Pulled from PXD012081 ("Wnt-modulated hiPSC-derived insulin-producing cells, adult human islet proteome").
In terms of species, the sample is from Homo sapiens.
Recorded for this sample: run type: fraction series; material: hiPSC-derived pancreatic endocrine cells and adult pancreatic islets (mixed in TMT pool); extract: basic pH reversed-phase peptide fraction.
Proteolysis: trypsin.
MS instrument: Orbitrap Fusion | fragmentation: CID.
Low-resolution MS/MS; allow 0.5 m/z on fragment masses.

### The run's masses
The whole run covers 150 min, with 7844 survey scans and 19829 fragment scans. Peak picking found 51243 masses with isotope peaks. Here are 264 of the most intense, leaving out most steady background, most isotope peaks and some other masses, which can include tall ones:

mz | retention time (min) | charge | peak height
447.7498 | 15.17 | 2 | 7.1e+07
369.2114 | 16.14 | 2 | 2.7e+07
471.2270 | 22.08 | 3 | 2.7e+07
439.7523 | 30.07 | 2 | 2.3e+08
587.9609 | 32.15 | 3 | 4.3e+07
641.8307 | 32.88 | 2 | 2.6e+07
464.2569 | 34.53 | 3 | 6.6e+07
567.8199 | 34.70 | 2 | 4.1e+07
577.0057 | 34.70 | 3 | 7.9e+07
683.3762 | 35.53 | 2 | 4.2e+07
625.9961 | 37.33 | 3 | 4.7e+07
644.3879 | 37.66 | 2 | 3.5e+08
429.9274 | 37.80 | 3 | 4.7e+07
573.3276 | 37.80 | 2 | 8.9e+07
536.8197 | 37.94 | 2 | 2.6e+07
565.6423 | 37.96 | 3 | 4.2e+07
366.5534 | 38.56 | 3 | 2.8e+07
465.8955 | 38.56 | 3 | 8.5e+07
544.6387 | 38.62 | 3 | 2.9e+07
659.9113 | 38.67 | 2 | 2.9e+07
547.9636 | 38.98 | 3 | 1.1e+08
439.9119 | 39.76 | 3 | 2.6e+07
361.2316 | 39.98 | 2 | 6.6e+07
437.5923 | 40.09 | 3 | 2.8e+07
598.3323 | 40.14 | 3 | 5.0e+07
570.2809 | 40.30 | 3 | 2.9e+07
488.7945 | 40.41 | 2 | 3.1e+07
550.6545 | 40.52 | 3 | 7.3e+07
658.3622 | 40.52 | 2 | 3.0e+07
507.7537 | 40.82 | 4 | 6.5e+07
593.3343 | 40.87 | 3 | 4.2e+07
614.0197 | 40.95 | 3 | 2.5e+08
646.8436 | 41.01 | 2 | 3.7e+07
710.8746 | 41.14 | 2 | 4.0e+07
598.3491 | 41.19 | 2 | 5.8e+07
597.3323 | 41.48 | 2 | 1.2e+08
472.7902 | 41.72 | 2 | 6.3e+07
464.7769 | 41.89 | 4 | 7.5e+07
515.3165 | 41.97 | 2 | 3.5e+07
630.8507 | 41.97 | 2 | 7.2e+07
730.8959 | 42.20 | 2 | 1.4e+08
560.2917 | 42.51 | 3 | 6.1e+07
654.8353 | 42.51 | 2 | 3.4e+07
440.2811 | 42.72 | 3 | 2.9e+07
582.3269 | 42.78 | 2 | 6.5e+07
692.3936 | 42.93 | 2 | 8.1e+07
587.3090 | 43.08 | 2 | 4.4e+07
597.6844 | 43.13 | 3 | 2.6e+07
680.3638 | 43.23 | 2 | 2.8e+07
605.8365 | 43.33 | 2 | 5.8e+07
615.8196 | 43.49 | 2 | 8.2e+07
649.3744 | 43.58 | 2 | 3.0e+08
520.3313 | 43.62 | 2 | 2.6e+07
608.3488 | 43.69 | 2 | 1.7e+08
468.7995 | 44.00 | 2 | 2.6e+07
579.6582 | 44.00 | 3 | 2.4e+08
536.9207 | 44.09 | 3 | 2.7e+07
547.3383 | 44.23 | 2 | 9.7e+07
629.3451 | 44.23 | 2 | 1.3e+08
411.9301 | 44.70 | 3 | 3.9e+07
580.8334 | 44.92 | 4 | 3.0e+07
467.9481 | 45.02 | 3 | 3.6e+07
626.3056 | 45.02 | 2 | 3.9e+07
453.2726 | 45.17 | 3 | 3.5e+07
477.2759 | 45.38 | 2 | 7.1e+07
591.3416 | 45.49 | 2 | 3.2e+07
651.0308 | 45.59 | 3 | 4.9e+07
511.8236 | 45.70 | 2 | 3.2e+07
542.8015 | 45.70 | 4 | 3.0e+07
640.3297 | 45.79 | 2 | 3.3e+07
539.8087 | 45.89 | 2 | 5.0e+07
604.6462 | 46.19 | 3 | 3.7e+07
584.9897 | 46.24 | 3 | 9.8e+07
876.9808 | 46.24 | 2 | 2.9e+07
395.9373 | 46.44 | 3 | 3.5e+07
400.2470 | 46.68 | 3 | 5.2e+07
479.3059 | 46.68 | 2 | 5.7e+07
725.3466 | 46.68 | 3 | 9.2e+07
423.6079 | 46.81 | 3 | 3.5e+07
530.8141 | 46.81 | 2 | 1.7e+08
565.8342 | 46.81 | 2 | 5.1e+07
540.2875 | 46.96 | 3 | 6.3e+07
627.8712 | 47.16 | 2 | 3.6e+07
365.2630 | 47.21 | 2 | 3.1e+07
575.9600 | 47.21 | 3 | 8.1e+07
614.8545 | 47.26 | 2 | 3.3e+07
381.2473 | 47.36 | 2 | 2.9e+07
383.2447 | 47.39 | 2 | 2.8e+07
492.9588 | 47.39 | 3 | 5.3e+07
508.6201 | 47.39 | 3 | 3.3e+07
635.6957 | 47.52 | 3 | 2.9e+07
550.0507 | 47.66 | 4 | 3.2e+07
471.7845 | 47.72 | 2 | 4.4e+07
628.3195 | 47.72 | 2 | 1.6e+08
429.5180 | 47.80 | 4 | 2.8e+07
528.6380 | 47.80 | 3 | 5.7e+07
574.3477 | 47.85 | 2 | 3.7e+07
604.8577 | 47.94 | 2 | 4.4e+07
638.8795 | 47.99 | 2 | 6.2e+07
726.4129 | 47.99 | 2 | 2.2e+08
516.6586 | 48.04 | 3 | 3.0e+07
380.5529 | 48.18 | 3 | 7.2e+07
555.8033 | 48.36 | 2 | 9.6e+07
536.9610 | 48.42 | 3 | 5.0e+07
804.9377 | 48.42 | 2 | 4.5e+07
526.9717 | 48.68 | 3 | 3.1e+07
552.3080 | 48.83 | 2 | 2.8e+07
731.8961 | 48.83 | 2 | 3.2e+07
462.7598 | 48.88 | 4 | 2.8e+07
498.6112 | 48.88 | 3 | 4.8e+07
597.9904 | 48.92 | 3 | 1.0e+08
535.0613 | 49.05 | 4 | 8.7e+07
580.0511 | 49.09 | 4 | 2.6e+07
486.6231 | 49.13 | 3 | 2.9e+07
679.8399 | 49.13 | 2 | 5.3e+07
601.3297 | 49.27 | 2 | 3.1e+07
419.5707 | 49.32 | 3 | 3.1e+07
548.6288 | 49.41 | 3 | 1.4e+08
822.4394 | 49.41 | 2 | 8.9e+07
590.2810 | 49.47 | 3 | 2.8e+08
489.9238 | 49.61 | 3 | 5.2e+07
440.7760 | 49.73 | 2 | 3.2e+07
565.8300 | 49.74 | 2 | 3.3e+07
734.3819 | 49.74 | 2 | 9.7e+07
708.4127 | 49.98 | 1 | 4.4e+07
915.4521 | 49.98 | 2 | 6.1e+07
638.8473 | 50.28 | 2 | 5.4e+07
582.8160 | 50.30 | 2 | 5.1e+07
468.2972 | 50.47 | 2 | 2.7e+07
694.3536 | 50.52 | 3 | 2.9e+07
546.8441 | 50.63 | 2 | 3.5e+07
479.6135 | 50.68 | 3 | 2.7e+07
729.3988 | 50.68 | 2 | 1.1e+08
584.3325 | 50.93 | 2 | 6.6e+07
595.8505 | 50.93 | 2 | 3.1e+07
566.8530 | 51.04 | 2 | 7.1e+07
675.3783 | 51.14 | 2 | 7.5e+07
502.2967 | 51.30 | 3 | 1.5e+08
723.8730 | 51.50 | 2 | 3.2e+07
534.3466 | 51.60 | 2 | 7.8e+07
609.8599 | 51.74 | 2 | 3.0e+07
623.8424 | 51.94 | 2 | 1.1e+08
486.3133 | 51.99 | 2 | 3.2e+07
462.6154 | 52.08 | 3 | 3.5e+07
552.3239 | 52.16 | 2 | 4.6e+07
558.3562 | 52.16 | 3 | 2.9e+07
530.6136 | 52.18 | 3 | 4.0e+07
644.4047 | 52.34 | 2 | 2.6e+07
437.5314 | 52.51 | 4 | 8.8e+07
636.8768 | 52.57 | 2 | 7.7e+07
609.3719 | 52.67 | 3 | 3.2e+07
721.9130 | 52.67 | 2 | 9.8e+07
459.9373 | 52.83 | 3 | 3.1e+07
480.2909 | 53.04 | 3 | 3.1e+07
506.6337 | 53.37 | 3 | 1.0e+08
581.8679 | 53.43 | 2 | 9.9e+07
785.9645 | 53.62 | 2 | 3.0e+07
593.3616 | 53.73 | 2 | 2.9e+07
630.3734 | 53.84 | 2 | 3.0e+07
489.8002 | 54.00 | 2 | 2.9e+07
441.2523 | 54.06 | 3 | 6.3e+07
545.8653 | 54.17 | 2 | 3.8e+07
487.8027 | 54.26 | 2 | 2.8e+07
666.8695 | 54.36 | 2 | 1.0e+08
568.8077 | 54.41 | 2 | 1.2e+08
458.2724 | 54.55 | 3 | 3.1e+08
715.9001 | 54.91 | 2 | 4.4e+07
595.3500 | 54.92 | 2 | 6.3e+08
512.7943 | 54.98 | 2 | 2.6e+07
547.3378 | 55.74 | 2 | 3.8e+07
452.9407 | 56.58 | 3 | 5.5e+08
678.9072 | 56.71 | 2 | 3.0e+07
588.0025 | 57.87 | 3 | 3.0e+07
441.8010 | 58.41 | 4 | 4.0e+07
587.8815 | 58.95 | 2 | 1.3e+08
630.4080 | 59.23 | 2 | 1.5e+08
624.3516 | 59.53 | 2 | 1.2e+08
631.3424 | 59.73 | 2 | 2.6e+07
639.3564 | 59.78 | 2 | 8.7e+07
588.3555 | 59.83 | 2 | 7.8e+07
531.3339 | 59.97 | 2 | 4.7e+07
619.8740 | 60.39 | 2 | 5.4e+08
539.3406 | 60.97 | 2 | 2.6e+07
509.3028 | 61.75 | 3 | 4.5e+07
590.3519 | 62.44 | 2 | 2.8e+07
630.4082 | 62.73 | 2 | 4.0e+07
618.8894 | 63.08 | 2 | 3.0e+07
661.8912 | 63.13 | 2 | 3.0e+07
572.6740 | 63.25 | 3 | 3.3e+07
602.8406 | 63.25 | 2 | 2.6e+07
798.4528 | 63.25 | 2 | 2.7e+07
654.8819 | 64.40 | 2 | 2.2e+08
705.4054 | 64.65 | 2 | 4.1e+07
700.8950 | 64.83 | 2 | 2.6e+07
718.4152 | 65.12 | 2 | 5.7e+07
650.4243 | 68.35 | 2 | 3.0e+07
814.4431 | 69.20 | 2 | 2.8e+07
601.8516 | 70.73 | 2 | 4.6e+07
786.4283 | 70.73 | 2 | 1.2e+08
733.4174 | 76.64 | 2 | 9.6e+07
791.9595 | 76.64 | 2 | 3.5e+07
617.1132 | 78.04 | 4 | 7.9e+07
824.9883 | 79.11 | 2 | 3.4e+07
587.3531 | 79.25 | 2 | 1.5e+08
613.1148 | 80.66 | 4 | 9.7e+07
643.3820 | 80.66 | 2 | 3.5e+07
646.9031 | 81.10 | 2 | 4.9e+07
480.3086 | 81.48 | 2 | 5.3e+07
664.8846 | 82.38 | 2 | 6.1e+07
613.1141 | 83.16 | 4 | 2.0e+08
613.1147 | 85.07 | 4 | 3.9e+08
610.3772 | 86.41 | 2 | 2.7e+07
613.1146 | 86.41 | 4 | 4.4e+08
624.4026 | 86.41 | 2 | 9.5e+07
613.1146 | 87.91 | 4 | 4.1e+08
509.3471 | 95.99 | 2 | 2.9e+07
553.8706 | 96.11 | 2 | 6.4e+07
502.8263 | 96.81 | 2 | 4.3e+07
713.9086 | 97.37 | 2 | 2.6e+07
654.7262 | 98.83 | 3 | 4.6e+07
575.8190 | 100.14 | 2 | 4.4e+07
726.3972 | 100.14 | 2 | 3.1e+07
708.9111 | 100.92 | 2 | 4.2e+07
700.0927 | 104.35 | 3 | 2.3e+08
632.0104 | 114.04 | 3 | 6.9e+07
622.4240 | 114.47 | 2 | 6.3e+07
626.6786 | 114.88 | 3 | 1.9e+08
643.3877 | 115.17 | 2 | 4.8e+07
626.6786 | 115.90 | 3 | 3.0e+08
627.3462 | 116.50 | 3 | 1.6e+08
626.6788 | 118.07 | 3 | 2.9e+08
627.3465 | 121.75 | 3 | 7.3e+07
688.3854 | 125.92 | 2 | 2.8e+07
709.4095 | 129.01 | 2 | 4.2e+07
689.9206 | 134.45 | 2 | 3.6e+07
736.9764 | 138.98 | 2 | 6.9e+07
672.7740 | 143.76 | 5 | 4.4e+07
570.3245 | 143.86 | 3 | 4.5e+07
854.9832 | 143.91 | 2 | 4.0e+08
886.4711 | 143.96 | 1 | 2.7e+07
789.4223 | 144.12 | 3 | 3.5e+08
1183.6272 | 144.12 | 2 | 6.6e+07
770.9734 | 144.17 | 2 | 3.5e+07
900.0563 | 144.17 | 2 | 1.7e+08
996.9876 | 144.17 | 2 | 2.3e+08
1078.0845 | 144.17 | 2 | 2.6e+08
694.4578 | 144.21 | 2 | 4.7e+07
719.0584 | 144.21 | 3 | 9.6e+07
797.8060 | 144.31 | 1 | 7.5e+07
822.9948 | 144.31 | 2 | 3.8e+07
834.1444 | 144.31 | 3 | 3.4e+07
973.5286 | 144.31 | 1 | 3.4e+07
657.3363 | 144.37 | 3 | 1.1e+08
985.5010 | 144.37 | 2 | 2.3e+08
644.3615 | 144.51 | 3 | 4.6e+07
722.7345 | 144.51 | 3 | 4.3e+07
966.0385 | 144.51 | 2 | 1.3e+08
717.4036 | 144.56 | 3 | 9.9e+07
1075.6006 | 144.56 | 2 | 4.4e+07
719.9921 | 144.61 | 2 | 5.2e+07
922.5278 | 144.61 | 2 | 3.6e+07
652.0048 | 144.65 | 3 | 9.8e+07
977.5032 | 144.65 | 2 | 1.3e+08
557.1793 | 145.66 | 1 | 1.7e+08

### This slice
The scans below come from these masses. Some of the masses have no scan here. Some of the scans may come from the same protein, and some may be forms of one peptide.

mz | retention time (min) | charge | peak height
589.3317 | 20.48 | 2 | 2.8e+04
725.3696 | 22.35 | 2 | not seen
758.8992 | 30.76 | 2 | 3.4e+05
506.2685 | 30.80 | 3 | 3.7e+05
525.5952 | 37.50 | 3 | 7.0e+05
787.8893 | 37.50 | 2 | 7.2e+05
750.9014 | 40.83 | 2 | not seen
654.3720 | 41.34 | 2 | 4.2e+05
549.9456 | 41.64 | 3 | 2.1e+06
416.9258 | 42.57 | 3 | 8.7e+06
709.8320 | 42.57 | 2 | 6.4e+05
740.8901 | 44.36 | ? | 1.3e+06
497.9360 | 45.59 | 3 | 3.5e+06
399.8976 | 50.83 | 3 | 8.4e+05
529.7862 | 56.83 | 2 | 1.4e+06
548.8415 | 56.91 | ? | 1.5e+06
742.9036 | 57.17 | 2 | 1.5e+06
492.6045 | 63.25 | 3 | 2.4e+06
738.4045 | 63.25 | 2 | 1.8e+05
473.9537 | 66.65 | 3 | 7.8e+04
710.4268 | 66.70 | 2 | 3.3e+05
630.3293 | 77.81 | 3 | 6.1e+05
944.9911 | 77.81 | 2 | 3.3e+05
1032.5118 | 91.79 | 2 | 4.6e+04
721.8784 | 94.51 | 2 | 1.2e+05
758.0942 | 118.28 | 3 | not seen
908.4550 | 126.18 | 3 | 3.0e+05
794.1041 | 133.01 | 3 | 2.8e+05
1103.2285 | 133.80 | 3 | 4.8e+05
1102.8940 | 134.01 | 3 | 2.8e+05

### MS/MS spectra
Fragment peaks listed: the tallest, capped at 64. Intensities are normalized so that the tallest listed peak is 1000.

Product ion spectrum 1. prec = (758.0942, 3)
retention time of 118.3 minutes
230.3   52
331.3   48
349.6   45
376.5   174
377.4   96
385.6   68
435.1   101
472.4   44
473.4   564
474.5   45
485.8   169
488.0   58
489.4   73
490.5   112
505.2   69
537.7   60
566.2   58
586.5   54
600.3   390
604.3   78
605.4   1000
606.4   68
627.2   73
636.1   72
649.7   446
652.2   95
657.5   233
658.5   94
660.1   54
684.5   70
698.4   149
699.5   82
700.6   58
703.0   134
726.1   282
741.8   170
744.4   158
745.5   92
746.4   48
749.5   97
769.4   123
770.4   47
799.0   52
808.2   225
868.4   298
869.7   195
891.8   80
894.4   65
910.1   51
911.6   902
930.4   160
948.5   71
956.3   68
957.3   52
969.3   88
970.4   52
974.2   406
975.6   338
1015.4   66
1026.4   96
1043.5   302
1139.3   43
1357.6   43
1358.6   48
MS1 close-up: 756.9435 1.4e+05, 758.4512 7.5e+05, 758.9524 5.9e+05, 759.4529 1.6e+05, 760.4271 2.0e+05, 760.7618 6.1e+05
Labelled peaks: no assignments
Suggested sequence: unassigned

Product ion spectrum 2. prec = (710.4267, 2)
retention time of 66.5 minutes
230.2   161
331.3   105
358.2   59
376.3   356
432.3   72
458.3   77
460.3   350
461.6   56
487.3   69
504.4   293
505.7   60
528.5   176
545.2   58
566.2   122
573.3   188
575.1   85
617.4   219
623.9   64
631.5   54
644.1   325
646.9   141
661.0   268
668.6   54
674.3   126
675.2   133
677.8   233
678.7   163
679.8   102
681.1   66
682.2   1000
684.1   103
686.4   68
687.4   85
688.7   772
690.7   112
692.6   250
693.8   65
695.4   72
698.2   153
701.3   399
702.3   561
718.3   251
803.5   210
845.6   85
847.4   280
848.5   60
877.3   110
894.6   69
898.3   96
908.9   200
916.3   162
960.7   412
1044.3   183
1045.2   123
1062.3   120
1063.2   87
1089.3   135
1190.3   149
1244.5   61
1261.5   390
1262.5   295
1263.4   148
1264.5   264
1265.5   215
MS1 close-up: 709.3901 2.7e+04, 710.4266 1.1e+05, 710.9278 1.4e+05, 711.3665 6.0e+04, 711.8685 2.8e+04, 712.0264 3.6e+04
Labelled peaks:
y1 +K[TMT6plex]	376.3
y2 +Q	504.4
y3 +L	617.4
y4 +T	718.3
y5 +E	847.4
y6 +L	960.7
b1 +[TMT6plex]-T	331.3
b2 +E	460.3
b3 +L	573.3
b5 +ET	803.5
y1-18	358.2
y2-17	487.3
a2	432.3
p-18^2	701.3
y5+i	848.5
Suggested sequence: [TMT6plex]-TELETLQK[TMT6plex] (prob. 99%)

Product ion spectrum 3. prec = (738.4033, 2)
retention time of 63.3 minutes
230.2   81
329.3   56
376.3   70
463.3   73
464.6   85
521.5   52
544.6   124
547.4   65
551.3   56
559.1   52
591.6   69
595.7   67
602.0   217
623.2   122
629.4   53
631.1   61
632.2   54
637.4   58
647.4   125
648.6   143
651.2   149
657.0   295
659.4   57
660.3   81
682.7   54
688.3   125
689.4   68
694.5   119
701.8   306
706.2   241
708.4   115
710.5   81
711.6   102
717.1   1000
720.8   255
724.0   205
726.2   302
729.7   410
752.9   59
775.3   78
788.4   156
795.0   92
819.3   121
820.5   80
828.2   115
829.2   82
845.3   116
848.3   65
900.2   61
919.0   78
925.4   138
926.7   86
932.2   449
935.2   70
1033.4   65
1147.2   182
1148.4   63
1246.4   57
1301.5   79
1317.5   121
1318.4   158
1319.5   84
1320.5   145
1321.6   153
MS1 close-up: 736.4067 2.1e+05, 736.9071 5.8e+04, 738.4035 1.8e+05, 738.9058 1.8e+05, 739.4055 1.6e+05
Labelled peaks:
y4	551.3
y5 +H	688.3
y6 +M	819.3
y7 +L	932.2
y8 +T	1033.4
y9 +N	1147.2
b1 +[TMT6plex]-V	329.3
b5	788.4
b6 +H	925.4
b8^2 +YN	602.0
b9 +V	1301.5
b9^2	651.2
a4	629.4
p-18^2	729.7
y5+i	689.4
y9+i	1148.4
Suggested sequence: [TMT6plex]-VNTLMHYNVR (prob. 99%)

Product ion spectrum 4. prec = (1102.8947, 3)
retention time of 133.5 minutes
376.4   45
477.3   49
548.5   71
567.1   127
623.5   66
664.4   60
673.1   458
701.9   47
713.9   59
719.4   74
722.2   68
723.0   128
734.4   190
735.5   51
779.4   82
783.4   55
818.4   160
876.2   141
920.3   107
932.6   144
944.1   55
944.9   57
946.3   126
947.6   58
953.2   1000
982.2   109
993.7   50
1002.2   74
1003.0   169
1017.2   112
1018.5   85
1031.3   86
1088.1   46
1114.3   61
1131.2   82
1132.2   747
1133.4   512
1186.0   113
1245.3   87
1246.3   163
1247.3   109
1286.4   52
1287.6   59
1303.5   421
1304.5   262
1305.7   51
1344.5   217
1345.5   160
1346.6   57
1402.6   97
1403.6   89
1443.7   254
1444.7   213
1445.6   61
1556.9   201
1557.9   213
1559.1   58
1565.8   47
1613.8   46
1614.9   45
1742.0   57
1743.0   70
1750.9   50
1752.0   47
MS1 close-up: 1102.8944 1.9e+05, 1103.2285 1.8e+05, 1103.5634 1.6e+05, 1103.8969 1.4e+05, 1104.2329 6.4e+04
Labelled peaks:
y1 +K[TMT6plex]	376.4
y2 +T	477.3
y3 +A	548.5
y5 +GE	734.4
y7 +GE	920.3
y9 +PD	1132.2
y9^2	567.1
y10 +N	1246.3
y11 +G	1303.5
y12^2 +V	701.9
y13 +Y	1565.8
y13^2	783.4
y15 +GQ	1750.9
y15^2	876.2
y16^2 +L	932.6
y17^2 +V	982.2
b4	719.4
b5 +V	818.4
b6 +Q	946.3
b8 +AN	1131.2
b10 +NV	1344.5
b10^2	673.1
b11 +V	1443.7
b12 +L	1556.9
b13 +G	1613.8
b14 +Q	1742.0
b15^2 +Y	953.2
b18^2 +VGN	1088.1
b15-18^2	944.1
b7 or y8-18	1017.2
b17^2 or y18^2	1031.3
y22^2 or b9	1245.3
y12 or y25^2	1402.6
y5+i	735.5
y10+i	1247.3
y11+i	1304.5
b10+i	1345.5
b11+i	1444.7
b12+i	1557.9
b13+i	1614.9
b14+i	1743.0
y15+i	1752.0
Suggested sequence: [TMT6plex]-C[Carbamidomethyl]ISEVQANNVVLGQYVGNPDGEGEATK[TMT6plex] (prob. 99%)

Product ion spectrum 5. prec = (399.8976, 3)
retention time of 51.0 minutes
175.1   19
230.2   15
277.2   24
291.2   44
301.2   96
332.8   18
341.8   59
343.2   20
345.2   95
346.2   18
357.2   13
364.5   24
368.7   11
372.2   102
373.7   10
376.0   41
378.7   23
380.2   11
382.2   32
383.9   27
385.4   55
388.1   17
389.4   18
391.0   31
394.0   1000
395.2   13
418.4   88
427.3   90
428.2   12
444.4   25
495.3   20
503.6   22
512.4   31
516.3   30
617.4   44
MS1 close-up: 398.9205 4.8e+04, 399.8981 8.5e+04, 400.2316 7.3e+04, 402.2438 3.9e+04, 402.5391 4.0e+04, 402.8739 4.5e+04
Labelled peaks:
y4	516.3
y5 +T	617.4
y7^2 +VH	427.3
b1 +[TMT6plex]-D	345.2
b2 +V	444.4
b3^2 +H	291.2
b4^2 +T	341.8
b7^2 +LLD	512.4
y7-18^2	418.4
p-18^3	394.0
Suggested sequence: [TMT6plex]-DVHTLLDR (prob. 50%) or something unlisted (prob. 50%)

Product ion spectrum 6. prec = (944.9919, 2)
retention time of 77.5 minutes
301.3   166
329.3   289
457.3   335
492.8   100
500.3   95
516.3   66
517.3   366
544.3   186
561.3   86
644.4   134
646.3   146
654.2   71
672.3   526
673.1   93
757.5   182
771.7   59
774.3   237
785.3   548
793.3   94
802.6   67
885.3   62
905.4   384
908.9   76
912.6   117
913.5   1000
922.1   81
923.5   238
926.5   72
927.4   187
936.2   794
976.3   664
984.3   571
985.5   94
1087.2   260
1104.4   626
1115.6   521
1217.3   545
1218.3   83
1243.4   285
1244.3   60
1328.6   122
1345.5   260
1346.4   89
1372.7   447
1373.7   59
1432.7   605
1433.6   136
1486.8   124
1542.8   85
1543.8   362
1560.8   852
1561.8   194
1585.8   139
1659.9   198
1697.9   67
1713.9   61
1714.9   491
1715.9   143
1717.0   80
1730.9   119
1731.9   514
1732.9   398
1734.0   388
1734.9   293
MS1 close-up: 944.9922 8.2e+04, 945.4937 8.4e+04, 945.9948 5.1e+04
Labelled peaks:
y4	517.3
y5 +E	646.3
y6 +Q	774.3
y7 +M	905.4
y8 +A	976.3
y9 +Q	1104.4
y10 +L	1217.3
y11 +Q	1345.5
y12 +S	1432.7
y13 +Q	1560.8
b1 +[TMT6plex]-V	329.3
b2 +Q	457.3
b3 +S	544.3
b4 +Q	672.3
b5 +L	785.3
b6 +Q	913.5
b7 +A	984.3
b8 +M	1115.6
b10 +QE	1372.7
b11 +N	1486.8
b12 +V	1585.8
b13 +E	1714.9
y4-17	500.3
y11-17	1328.6
y13-18	1542.8
y13-18^2	771.7
b4-18	654.2
b13-17	1697.9
a1	301.3
a3	516.3
a4	644.4
a5	757.5
a6	885.3
p-18^2	936.2
b4+i	673.1
b7+i	985.5
y10+i	1218.3
y11+i	1346.4
b10+i	1373.7
y12+i	1433.6
y13+i	1561.8
b13+i	1715.9
Suggested sequence: [TMT6plex]-VQSQLQAMQENVER (prob. 99%)

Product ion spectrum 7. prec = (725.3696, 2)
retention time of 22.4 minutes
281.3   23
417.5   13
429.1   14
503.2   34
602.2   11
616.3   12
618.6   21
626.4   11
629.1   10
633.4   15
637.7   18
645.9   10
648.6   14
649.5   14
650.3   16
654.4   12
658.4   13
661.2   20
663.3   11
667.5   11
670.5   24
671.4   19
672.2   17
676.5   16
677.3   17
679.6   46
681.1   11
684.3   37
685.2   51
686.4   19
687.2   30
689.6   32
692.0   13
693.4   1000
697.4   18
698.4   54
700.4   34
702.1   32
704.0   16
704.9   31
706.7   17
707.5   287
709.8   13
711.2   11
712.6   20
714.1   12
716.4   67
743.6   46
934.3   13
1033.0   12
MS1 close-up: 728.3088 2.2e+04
Labelled peaks:
y9^2	503.2
b5	700.4
p-18^2	716.4
Suggested sequence: [TMT6plex]-TNALAM[Oxidation]GENQR (prob. 90%)

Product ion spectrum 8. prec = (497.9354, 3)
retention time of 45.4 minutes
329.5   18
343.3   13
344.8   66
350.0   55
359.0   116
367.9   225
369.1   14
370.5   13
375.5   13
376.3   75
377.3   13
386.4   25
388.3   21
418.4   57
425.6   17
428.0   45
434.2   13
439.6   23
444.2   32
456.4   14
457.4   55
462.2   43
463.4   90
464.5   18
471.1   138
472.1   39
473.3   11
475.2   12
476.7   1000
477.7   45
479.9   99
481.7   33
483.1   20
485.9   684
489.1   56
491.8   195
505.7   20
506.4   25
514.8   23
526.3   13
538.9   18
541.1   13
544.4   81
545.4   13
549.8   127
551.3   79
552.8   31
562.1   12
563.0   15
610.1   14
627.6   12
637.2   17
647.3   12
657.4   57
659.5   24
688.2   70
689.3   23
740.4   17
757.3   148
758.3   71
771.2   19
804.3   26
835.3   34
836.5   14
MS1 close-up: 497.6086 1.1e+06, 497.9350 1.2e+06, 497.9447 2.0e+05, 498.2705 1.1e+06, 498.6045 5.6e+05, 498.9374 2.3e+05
Against scan 3, this peptide measures about 15.99 Da heavier. Recurring here: that scan's y4 and y5. Shifted by that mass, divided by the ion's charge: that scan's b9^2 to 659.5, y6 to 835.3.
Labelled peaks:
y3 +NVR	388.3
y4 +Y	551.3
y5 +H	688.2
y6 +M[Oxidation]	835.3
y6^2	418.4
b3 +[TMT6plex]-VNT	544.4
b4 +L	657.4
b6^2 +M[Oxidation]H	471.1
b7^2 +Y	552.8
b9^2 +NV	659.5
p-18^3	491.8
b3+i	545.4
y5+i	689.3
Suggested sequence: [TMT6plex]-VNTLM[Oxidation]HYNVR (prob. 99%)

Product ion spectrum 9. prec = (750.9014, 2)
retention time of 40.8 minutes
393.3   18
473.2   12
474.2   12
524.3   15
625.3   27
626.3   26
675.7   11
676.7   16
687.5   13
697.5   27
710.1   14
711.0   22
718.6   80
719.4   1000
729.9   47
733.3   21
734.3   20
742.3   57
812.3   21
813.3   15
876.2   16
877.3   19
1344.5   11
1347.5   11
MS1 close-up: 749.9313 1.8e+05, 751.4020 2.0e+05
Labelled peaks:
b3 +[TMT6plex]-YMT	625.3
Suggested sequence: [TMT6plex]-YMTPM[Oxidation]QQK[TMT6plex] (prob. 90%)

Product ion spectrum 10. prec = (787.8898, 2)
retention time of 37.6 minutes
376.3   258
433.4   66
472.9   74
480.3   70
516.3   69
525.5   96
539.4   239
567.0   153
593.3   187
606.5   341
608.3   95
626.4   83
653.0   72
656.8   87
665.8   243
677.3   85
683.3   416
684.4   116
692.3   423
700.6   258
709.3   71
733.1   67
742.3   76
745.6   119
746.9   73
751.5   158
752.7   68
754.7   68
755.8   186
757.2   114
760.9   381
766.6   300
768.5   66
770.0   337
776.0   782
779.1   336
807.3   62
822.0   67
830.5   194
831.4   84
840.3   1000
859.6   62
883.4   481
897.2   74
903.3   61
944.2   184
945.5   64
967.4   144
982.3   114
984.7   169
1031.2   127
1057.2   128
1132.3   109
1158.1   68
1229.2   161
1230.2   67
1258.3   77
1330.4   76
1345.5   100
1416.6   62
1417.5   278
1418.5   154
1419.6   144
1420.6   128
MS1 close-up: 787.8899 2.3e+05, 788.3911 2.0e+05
Labelled peaks:
y1 +K[TMT6plex]	376.3
y2 +G	433.4
y3 +C[Carbamidomethyl]	593.3
y4 +V	692.3
y5 +D	807.3
y6 +C[Carbamidomethyl]	967.4
b2 +[TMT6plex]-SY	480.3
b3 +Q	608.3
b5 +C[Carbamidomethyl]D	883.4
b6 +V	982.3
y7-18^2	539.4
p-18^2	779.1
Suggested sequence: [TMT6plex]-SYQC[Carbamidomethyl]DVC[Carbamidomethyl]GK[TMT6plex] (prob. 99%)

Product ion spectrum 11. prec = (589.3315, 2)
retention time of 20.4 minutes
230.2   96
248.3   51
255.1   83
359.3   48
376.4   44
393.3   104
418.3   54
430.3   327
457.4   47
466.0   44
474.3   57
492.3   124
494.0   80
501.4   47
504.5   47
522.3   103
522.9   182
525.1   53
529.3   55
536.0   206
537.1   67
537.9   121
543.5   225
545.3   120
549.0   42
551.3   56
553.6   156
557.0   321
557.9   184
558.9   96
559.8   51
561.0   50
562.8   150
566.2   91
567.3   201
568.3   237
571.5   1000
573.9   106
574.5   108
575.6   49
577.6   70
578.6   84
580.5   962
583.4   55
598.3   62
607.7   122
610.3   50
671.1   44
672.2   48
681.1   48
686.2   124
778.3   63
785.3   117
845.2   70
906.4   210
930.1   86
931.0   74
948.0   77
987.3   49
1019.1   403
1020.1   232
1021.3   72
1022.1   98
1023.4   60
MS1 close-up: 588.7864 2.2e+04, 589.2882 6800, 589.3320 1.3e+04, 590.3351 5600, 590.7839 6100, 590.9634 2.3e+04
Labelled peaks:
y6	686.2
y7 +V	785.3
b2 +[TMT6plex]-YV	492.3
b5 +SQA	778.3
b6 +Q	906.4
y2-17	255.1
b2-18	474.3
a3	551.3
y7^2 or b1	393.3
p-18^2	580.5
Suggested sequence: [TMT6plex]-YVSQAQPR (prob. 90%)

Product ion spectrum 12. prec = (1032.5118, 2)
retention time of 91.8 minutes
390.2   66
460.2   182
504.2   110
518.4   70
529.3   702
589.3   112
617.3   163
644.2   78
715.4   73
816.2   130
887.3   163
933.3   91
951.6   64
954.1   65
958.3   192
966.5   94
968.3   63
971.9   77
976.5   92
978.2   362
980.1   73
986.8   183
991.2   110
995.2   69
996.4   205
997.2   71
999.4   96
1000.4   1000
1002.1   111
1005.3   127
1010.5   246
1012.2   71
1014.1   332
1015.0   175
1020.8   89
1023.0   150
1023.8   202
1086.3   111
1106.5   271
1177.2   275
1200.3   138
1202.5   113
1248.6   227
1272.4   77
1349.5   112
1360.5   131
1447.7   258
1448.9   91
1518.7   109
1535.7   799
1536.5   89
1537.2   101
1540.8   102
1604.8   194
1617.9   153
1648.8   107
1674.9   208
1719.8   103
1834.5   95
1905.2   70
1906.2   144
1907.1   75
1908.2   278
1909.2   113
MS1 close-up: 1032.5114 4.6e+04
Labelled peaks:
y5	529.3
y6 +D	644.2
y7 +A	715.4
y8 +T	816.2
y9 +A	887.3
y10 +A	958.3
y14	1360.5
y15 +S	1447.7
y17 +GL	1617.9
y18 +G	1674.9
b1 +[TMT6plex]-C[Carbamidomethyl]	390.2
b3 +GG	504.2
b4 +L	617.3
b7 +SC[Carbamidomethyl]N	978.2
b9 +GA	1106.5
b11 +AA	1248.6
b12 +T	1349.5
b14 +AD	1535.7
b15 +L	1648.8
b16 +A	1719.8
b14-17	1518.7
a4	589.3
p-18^2	1023.8
Suggested sequence: [TMT6plex]-C[Carbamidomethyl]GGLSC[Carbamidomethyl]NGAAATADLALGR (prob. 99%)

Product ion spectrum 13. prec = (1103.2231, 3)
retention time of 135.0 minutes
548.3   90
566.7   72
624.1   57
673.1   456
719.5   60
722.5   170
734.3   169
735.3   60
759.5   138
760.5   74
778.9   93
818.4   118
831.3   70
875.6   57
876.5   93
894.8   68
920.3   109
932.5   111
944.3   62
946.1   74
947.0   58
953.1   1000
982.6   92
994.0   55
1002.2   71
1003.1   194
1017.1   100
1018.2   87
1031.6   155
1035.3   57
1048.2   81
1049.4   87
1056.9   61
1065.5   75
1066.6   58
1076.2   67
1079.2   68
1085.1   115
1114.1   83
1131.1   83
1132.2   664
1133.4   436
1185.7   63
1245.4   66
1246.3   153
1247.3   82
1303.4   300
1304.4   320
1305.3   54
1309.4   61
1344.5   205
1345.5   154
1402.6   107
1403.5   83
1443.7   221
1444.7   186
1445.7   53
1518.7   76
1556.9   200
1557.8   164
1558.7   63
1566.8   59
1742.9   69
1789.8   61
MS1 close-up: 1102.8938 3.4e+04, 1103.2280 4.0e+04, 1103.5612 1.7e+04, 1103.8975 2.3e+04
Relative to scan 4, this peptide measures about 0.99 Da heavier. Shared peaks include that scan's b12, b15^2, y3, y5, y7, y9, y15^2 and y17^2.
Labelled peaks:
y3 +ATK[TMT6plex]	548.3
y5 +GE	734.3
y7 +GE	920.3
y8 +D	1035.3
y9 +P	1132.2
y10^2 +N[Deamidated]	624.1
y11 +G	1304.4
y15^2	876.5
y17^2 +VL	982.6
b5	818.4
b6 +Q	946.1
b10	1344.5
b10^2	673.1
b11 +V	1443.7
b11^2	722.5
b12 +L	1556.9
b12^2	778.9
b15^2 +GQY	953.1
y5+i	735.3
y9+i	1133.4
y11+i	1305.3
b10+i	1345.5
b11+i	1444.7
b12+i	1557.8
Suggested sequence: [TMT6plex]-C[Carbamidomethyl]ISEVQANNVVLGQYVGN[Deamidated]PDGEGEATK[TMT6plex] (prob. 50%) or [TMT6plex]-C[Carbamidomethyl]ISEVQANNVVLGQ[Deamidated]YVGNPDGEGEATK[TMT6plex] (prob. 15%) or [TMT6plex]-C[Carbamidomethyl]ISEVQANN[Deamidated]VVLGQYVGNPDGEGEATK[TMT6plex] (prob. 15%) or [TMT6plex]-C[Carbamidomethyl]ISEVQAN[Deamidated]NVVLGQYVGNPDGEGEATK[TMT6plex] (prob. 10%)
Localization is not certain.

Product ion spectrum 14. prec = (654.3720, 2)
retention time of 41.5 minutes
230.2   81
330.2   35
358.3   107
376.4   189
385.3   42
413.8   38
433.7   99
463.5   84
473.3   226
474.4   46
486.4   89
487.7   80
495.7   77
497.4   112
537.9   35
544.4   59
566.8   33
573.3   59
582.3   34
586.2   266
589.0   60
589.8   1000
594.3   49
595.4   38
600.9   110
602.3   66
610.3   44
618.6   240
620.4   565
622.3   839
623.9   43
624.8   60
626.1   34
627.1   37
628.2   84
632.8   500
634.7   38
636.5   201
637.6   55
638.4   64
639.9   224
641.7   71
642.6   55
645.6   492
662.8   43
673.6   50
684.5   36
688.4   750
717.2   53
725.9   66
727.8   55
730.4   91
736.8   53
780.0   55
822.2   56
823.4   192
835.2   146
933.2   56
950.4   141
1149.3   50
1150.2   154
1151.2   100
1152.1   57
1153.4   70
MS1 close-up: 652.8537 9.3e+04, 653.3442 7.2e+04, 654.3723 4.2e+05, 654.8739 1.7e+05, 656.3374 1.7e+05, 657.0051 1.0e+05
Labelled peaks:
y1 +K[TMT6plex]	376.4
y2 +P	473.3
y3 +F	620.4
y6 +QSD	950.4
b1 +[TMT6plex]-Q	358.3
b2 +Q	486.4
b3 +S	573.3
b4 +D	688.4
b5 +F	835.2
y3-18	602.3
a1	330.2
p-18^2	645.6
y2+i	474.4
Suggested sequence: [TMT6plex]-QQSDFPK[TMT6plex] (prob. 99%)

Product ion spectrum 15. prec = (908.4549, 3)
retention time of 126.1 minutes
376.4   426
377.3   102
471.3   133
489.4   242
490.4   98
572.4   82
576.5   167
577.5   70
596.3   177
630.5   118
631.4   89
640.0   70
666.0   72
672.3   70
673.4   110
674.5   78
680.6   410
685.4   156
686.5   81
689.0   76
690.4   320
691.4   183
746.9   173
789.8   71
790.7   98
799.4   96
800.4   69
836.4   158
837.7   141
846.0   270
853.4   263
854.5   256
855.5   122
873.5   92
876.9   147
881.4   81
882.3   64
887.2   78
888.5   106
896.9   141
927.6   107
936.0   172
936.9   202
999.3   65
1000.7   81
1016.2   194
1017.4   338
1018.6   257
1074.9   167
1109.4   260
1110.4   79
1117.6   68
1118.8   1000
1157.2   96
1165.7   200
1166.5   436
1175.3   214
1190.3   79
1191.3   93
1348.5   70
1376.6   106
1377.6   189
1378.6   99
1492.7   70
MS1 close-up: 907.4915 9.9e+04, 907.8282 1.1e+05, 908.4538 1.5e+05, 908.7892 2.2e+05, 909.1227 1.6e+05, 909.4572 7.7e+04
Labelled peaks:
y1 +K[TMT6plex]	376.4
y2 +L	489.4
y3 +S	576.5
y4 +N	690.4
y5 +Y	853.4
b2 +[TMT6plex]-QI	471.3
b3 +T	572.4
b4 +L	685.4
b5 +N	799.4
b10	1376.6
b10^2	689.0
b12^2 +DS	789.8
b14^2 +EY	936.0
b15^2 +Y	1017.4
b16^2 +N	1074.9
y4-18	672.3
y4-17	673.4
y5-17	836.4
b9-18^2	630.5
b18-18^2	1165.7
y1+i	377.3
y2+i	490.4
y3+i	577.5
b4+i	686.5
y4+i	691.4
Suggested sequence: [TMT6plex]-QITLNDM[Oxidation]ESVDSEYYNSLK[TMT6plex] (prob. 99%)

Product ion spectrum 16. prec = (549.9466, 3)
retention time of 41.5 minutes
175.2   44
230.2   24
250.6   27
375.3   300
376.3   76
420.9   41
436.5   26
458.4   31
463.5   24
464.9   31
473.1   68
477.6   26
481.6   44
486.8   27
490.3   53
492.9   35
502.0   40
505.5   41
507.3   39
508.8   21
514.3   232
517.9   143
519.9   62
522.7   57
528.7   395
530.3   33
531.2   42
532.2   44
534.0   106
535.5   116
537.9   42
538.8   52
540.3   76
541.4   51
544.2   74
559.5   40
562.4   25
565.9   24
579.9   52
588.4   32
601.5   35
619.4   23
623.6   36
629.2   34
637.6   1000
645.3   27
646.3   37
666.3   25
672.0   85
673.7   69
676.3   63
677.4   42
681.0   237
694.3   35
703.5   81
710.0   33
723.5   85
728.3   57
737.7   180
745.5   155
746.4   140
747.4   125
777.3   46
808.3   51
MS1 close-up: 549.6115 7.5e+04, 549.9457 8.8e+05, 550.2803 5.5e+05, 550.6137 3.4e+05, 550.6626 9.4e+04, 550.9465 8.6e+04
Labelled peaks:
y1 +R	175.2
y3 +SL	375.3
y4 +D	490.3
y5 +W	676.3
b9^2	637.6
b10^2 +S	681.0
b11^2 +L	737.7
b10-18^2	672.0
y3+i	376.3
Suggested sequence: [TMT6plex]-NRGPGC[Carbamidomethyl]TWDSLR (prob. 99%)

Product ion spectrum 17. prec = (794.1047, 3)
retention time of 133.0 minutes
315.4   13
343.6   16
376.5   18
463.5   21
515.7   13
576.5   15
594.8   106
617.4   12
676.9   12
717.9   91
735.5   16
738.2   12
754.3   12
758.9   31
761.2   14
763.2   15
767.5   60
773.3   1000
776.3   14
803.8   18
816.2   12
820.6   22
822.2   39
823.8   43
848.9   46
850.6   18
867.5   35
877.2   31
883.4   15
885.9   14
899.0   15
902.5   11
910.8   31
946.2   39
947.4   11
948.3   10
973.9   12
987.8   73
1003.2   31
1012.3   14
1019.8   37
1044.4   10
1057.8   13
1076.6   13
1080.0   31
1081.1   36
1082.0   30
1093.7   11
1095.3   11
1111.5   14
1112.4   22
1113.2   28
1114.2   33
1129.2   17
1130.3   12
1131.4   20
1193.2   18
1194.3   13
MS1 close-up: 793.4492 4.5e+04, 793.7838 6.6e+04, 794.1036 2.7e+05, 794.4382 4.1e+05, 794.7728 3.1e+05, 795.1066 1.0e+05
Labelled peaks:
y9^2	594.8
y11^2 +MD	717.9
y15^2	910.8
y16^2 +A	946.2
y17^2 +M[Oxidation]	1019.8
b17^2	1003.2
Suggested sequence: [TMT6plex]-IM[Oxidation]ASSPDMDLATVSALRK[TMT6plex] (prob. 99%)

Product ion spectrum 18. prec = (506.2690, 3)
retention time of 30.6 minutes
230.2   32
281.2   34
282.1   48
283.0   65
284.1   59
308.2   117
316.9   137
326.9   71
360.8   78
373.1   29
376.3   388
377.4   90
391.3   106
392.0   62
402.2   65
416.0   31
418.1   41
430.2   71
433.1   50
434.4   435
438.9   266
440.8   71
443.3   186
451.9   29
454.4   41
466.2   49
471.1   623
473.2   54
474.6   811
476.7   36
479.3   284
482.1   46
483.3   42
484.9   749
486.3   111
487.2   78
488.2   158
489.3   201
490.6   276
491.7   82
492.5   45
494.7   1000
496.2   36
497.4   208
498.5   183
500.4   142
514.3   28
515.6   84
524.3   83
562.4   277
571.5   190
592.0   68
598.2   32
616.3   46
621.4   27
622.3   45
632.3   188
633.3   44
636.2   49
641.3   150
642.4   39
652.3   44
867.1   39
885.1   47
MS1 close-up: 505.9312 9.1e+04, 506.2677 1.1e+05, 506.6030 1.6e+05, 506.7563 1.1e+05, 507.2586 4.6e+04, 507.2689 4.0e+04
Labelled peaks:
y1 +K[TMT6plex]	376.3
y3 +QQ	632.3
y3^2	316.9
y5^2 +PM[Oxidation]	438.9
y6^2 +T	489.3
b3 +[TMT6plex]-YM[Oxidation]T	641.3
b5^2 +PM[Oxidation]	443.3
b7^2 +QQ	571.5
y2-18	486.3
b5-18^2	434.4
b7-18^2	562.4
p-18^3	500.4
y1+i	377.4
y3+i	633.3
b3+i	642.4
Suggested sequence: [TMT6plex]-YM[Oxidation]TPM[Oxidation]QQK[TMT6plex] (prob. 98%)

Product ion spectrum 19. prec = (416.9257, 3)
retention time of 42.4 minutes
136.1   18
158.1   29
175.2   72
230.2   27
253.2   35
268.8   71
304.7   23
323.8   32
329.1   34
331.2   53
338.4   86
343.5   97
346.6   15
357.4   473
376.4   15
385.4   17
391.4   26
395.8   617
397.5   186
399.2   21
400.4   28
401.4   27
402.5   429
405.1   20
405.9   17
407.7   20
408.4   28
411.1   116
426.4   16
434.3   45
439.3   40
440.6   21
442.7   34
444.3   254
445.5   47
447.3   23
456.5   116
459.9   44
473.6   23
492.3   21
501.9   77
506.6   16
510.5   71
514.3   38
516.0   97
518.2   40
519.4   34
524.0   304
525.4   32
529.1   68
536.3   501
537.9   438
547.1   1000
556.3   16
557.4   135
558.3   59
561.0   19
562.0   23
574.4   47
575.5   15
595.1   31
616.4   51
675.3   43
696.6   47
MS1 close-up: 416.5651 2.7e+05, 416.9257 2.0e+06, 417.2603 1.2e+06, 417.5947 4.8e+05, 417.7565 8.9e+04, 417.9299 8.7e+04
Labelled peaks:
y1 +R	175.2
y3 +TY	439.3
y4 +P	536.3
y7^2 +LIR	459.9
b1 +[TMT6plex]-T	331.2
b2 +L	444.3
b3 +I	557.4
b4^2 +R	357.4
b6^2 +PT	456.5
b7^2 +Y	537.9
y1-17	158.1
y5-17^2 or y2	338.4
p-18^3	411.1
Y immonium	136.1
b2+i	445.5
b3+i	558.3
Suggested sequence: [TMT6plex]-TLIRPTYR (prob. 99%)

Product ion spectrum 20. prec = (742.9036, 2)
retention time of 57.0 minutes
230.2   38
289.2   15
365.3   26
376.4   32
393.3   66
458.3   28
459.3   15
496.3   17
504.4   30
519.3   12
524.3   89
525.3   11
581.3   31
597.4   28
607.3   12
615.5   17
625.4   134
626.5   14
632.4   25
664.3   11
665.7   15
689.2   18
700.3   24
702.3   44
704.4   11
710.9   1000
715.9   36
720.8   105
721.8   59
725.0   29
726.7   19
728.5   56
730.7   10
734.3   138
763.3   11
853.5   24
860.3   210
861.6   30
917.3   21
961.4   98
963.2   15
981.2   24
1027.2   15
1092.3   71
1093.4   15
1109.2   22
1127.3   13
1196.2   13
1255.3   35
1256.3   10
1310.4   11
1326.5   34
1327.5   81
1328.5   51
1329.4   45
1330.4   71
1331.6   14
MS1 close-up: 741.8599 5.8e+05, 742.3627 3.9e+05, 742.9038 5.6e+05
Labelled peaks:
y1 +K[TMT6plex]	376.4
y2 +Q	504.4
y3 +Q	632.4
y5 +PM	860.3
y6 +T	961.4
b1 +[TMT6plex]-Y	393.3
b2 +M	524.3
b3 +T	625.4
b5 +PM	853.5
b4-18	704.4
a1	365.3
a2	496.3
a3	597.4
p-18^2	734.3
b2+i	525.3
b3+i	626.5
Suggested sequence: [TMT6plex]-YMTPMQQK[TMT6plex] (prob. 99%)

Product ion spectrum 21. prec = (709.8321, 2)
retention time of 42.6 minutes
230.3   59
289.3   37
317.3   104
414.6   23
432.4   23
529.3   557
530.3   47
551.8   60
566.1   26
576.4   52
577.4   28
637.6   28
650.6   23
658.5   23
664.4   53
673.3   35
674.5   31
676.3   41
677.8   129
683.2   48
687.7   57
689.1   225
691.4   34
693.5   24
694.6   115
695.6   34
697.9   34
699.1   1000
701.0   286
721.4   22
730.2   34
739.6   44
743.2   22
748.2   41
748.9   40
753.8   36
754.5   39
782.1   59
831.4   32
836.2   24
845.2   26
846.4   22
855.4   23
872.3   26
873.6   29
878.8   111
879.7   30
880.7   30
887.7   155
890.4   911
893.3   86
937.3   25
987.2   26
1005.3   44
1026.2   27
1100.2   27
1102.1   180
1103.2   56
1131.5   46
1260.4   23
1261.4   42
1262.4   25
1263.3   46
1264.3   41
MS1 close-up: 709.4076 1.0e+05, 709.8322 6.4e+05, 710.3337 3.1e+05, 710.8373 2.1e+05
Labelled peaks:
y6	743.2
y7 +F	890.4
y8 +N[Deamidated]	1005.3
y9 +P	1102.1
b1 +[TMT6plex]-S	317.3
b3 +PN[Deamidated]	529.3
b4 +F	676.3
b6 +C[Carbamidomethyl]T	937.3
y7-18	872.3
a1	289.3
p-18^2	701.0
b3+i	530.3
y9+i	1103.2
Suggested sequence: [TMT6plex]-SPN[Deamidated]FC[Carbamidomethyl]TYSGR (prob. 99%)

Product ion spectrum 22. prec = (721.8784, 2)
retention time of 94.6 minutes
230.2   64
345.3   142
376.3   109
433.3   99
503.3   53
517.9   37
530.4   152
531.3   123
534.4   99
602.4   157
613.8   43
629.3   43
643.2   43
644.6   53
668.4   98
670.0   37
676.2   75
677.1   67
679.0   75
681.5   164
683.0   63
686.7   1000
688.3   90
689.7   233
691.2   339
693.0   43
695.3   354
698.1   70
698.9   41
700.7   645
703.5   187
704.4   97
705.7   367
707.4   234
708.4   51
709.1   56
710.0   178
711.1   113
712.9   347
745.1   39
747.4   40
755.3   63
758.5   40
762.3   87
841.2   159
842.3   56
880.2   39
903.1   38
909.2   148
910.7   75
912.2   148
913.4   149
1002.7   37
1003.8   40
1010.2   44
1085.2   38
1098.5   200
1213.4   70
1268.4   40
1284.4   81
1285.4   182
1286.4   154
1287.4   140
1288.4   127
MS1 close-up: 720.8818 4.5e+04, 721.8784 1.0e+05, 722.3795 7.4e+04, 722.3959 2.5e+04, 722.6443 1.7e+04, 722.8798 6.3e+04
Labelled peaks:
y1 +K[TMT6plex]	376.3
y2 +G	433.3
y3 +T	534.4
y4 +F	681.5
y5 +C[Carbamidomethyl]	841.2
y7 +WA	1098.5
b1 +[TMT6plex]-N[Deamidated]	345.3
b3 +WA	602.4
b4 +C[Carbamidomethyl]	762.3
b5 +F	909.2
a2	503.3
p-18^2	712.9
y5+i	842.3
Suggested sequence: [TMT6plex]-N[Deamidated]WAC[Carbamidomethyl]FTGK[TMT6plex] (prob. 99%)

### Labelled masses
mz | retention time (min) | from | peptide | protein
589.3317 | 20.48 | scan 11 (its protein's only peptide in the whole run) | [TMT6plex]-YVSQAQPR | UCN3 (rests on one peptide)
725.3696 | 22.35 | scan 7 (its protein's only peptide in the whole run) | [TMT6plex]-TNALAM[Oxidation]GENQR | CCDC88C (rests on one peptide)
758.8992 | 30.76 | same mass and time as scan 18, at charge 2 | [TMT6plex]-YM[Oxidation]TPM[Oxidation]QQK[TMT6plex] | PBRM1
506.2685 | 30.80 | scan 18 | [TMT6plex]-YM[Oxidation]TPM[Oxidation]QQK[TMT6plex] | PBRM1
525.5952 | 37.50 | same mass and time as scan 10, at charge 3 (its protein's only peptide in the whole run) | [TMT6plex]-SYQC[Carbamidomethyl]DVC[Carbamidomethyl]GK[TMT6plex] | ZNF616 (rests on one peptide)
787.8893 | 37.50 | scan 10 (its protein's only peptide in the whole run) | [TMT6plex]-SYQC[Carbamidomethyl]DVC[Carbamidomethyl]GK[TMT6plex] | ZNF616 (rests on one peptide)
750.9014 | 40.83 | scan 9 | [TMT6plex]-YMTPM[Oxidation]QQK[TMT6plex] | PBRM1
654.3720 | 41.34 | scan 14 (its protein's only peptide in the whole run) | [TMT6plex]-QQSDFPK[TMT6plex] | DHX40 (rests on one peptide)
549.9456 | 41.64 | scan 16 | [TMT6plex]-NRGPGC[Carbamidomethyl]TWDSLR | TARBP2
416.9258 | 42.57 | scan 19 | [TMT6plex]-TLIRPTYR | COL26A1 (or a close relative)
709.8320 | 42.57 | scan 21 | [TMT6plex]-SPN[Deamidated]FC[Carbamidomethyl]TYSGR | WNT1
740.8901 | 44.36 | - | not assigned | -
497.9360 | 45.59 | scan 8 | [TMT6plex]-VNTLM[Oxidation]HYNVR | PLXNB2
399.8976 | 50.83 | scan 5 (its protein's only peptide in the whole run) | [TMT6plex]-DVHTLLDR (uncertain) | EXOSC4, if the peptide is right (rests on one peptide)
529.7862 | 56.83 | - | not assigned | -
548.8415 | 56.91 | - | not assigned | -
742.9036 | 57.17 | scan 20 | [TMT6plex]-YMTPMQQK[TMT6plex] | PBRM1
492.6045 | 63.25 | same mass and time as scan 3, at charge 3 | [TMT6plex]-VNTLMHYNVR | PLXNB2
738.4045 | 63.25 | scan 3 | [TMT6plex]-VNTLMHYNVR | PLXNB2
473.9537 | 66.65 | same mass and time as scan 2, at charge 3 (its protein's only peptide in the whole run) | [TMT6plex]-TELETLQK[TMT6plex] | DNAJC1 (rests on one peptide)
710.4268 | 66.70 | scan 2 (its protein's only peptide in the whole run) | [TMT6plex]-TELETLQK[TMT6plex] | DNAJC1 (rests on one peptide)
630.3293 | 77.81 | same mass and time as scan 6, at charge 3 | [TMT6plex]-VQSQLQAMQENVER | LAMA5
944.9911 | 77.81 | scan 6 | [TMT6plex]-VQSQLQAMQENVER | LAMA5
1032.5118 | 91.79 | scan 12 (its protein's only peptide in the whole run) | [TMT6plex]-C[Carbamidomethyl]GGLSC[Carbamidomethyl]NGAAATADLALGR | LAMB2 (rests on one peptide)
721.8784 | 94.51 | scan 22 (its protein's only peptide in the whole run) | [TMT6plex]-N[Deamidated]WAC[Carbamidomethyl]FTGK[TMT6plex] | CTSC (rests on one peptide)
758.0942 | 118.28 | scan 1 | not assigned | -
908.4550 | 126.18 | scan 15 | [TMT6plex]-QITLNDM[Oxidation]ESVDSEYYNSLK[TMT6plex] | NEDD4L
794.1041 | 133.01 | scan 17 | [TMT6plex]-IM[Oxidation]ASSPDMDLATVSALRK[TMT6plex] | PYCR1
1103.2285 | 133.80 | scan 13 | [TMT6plex]-C[Carbamidomethyl]ISEVQANNVVLGQYVGN[Deamidated]PDGEGEATK[TMT6plex] (site uncertain) | G6PD
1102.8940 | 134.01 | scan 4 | [TMT6plex]-C[Carbamidomethyl]ISEVQANNVVLGQYVGNPDGEGEATK[TMT6plex] | G6PD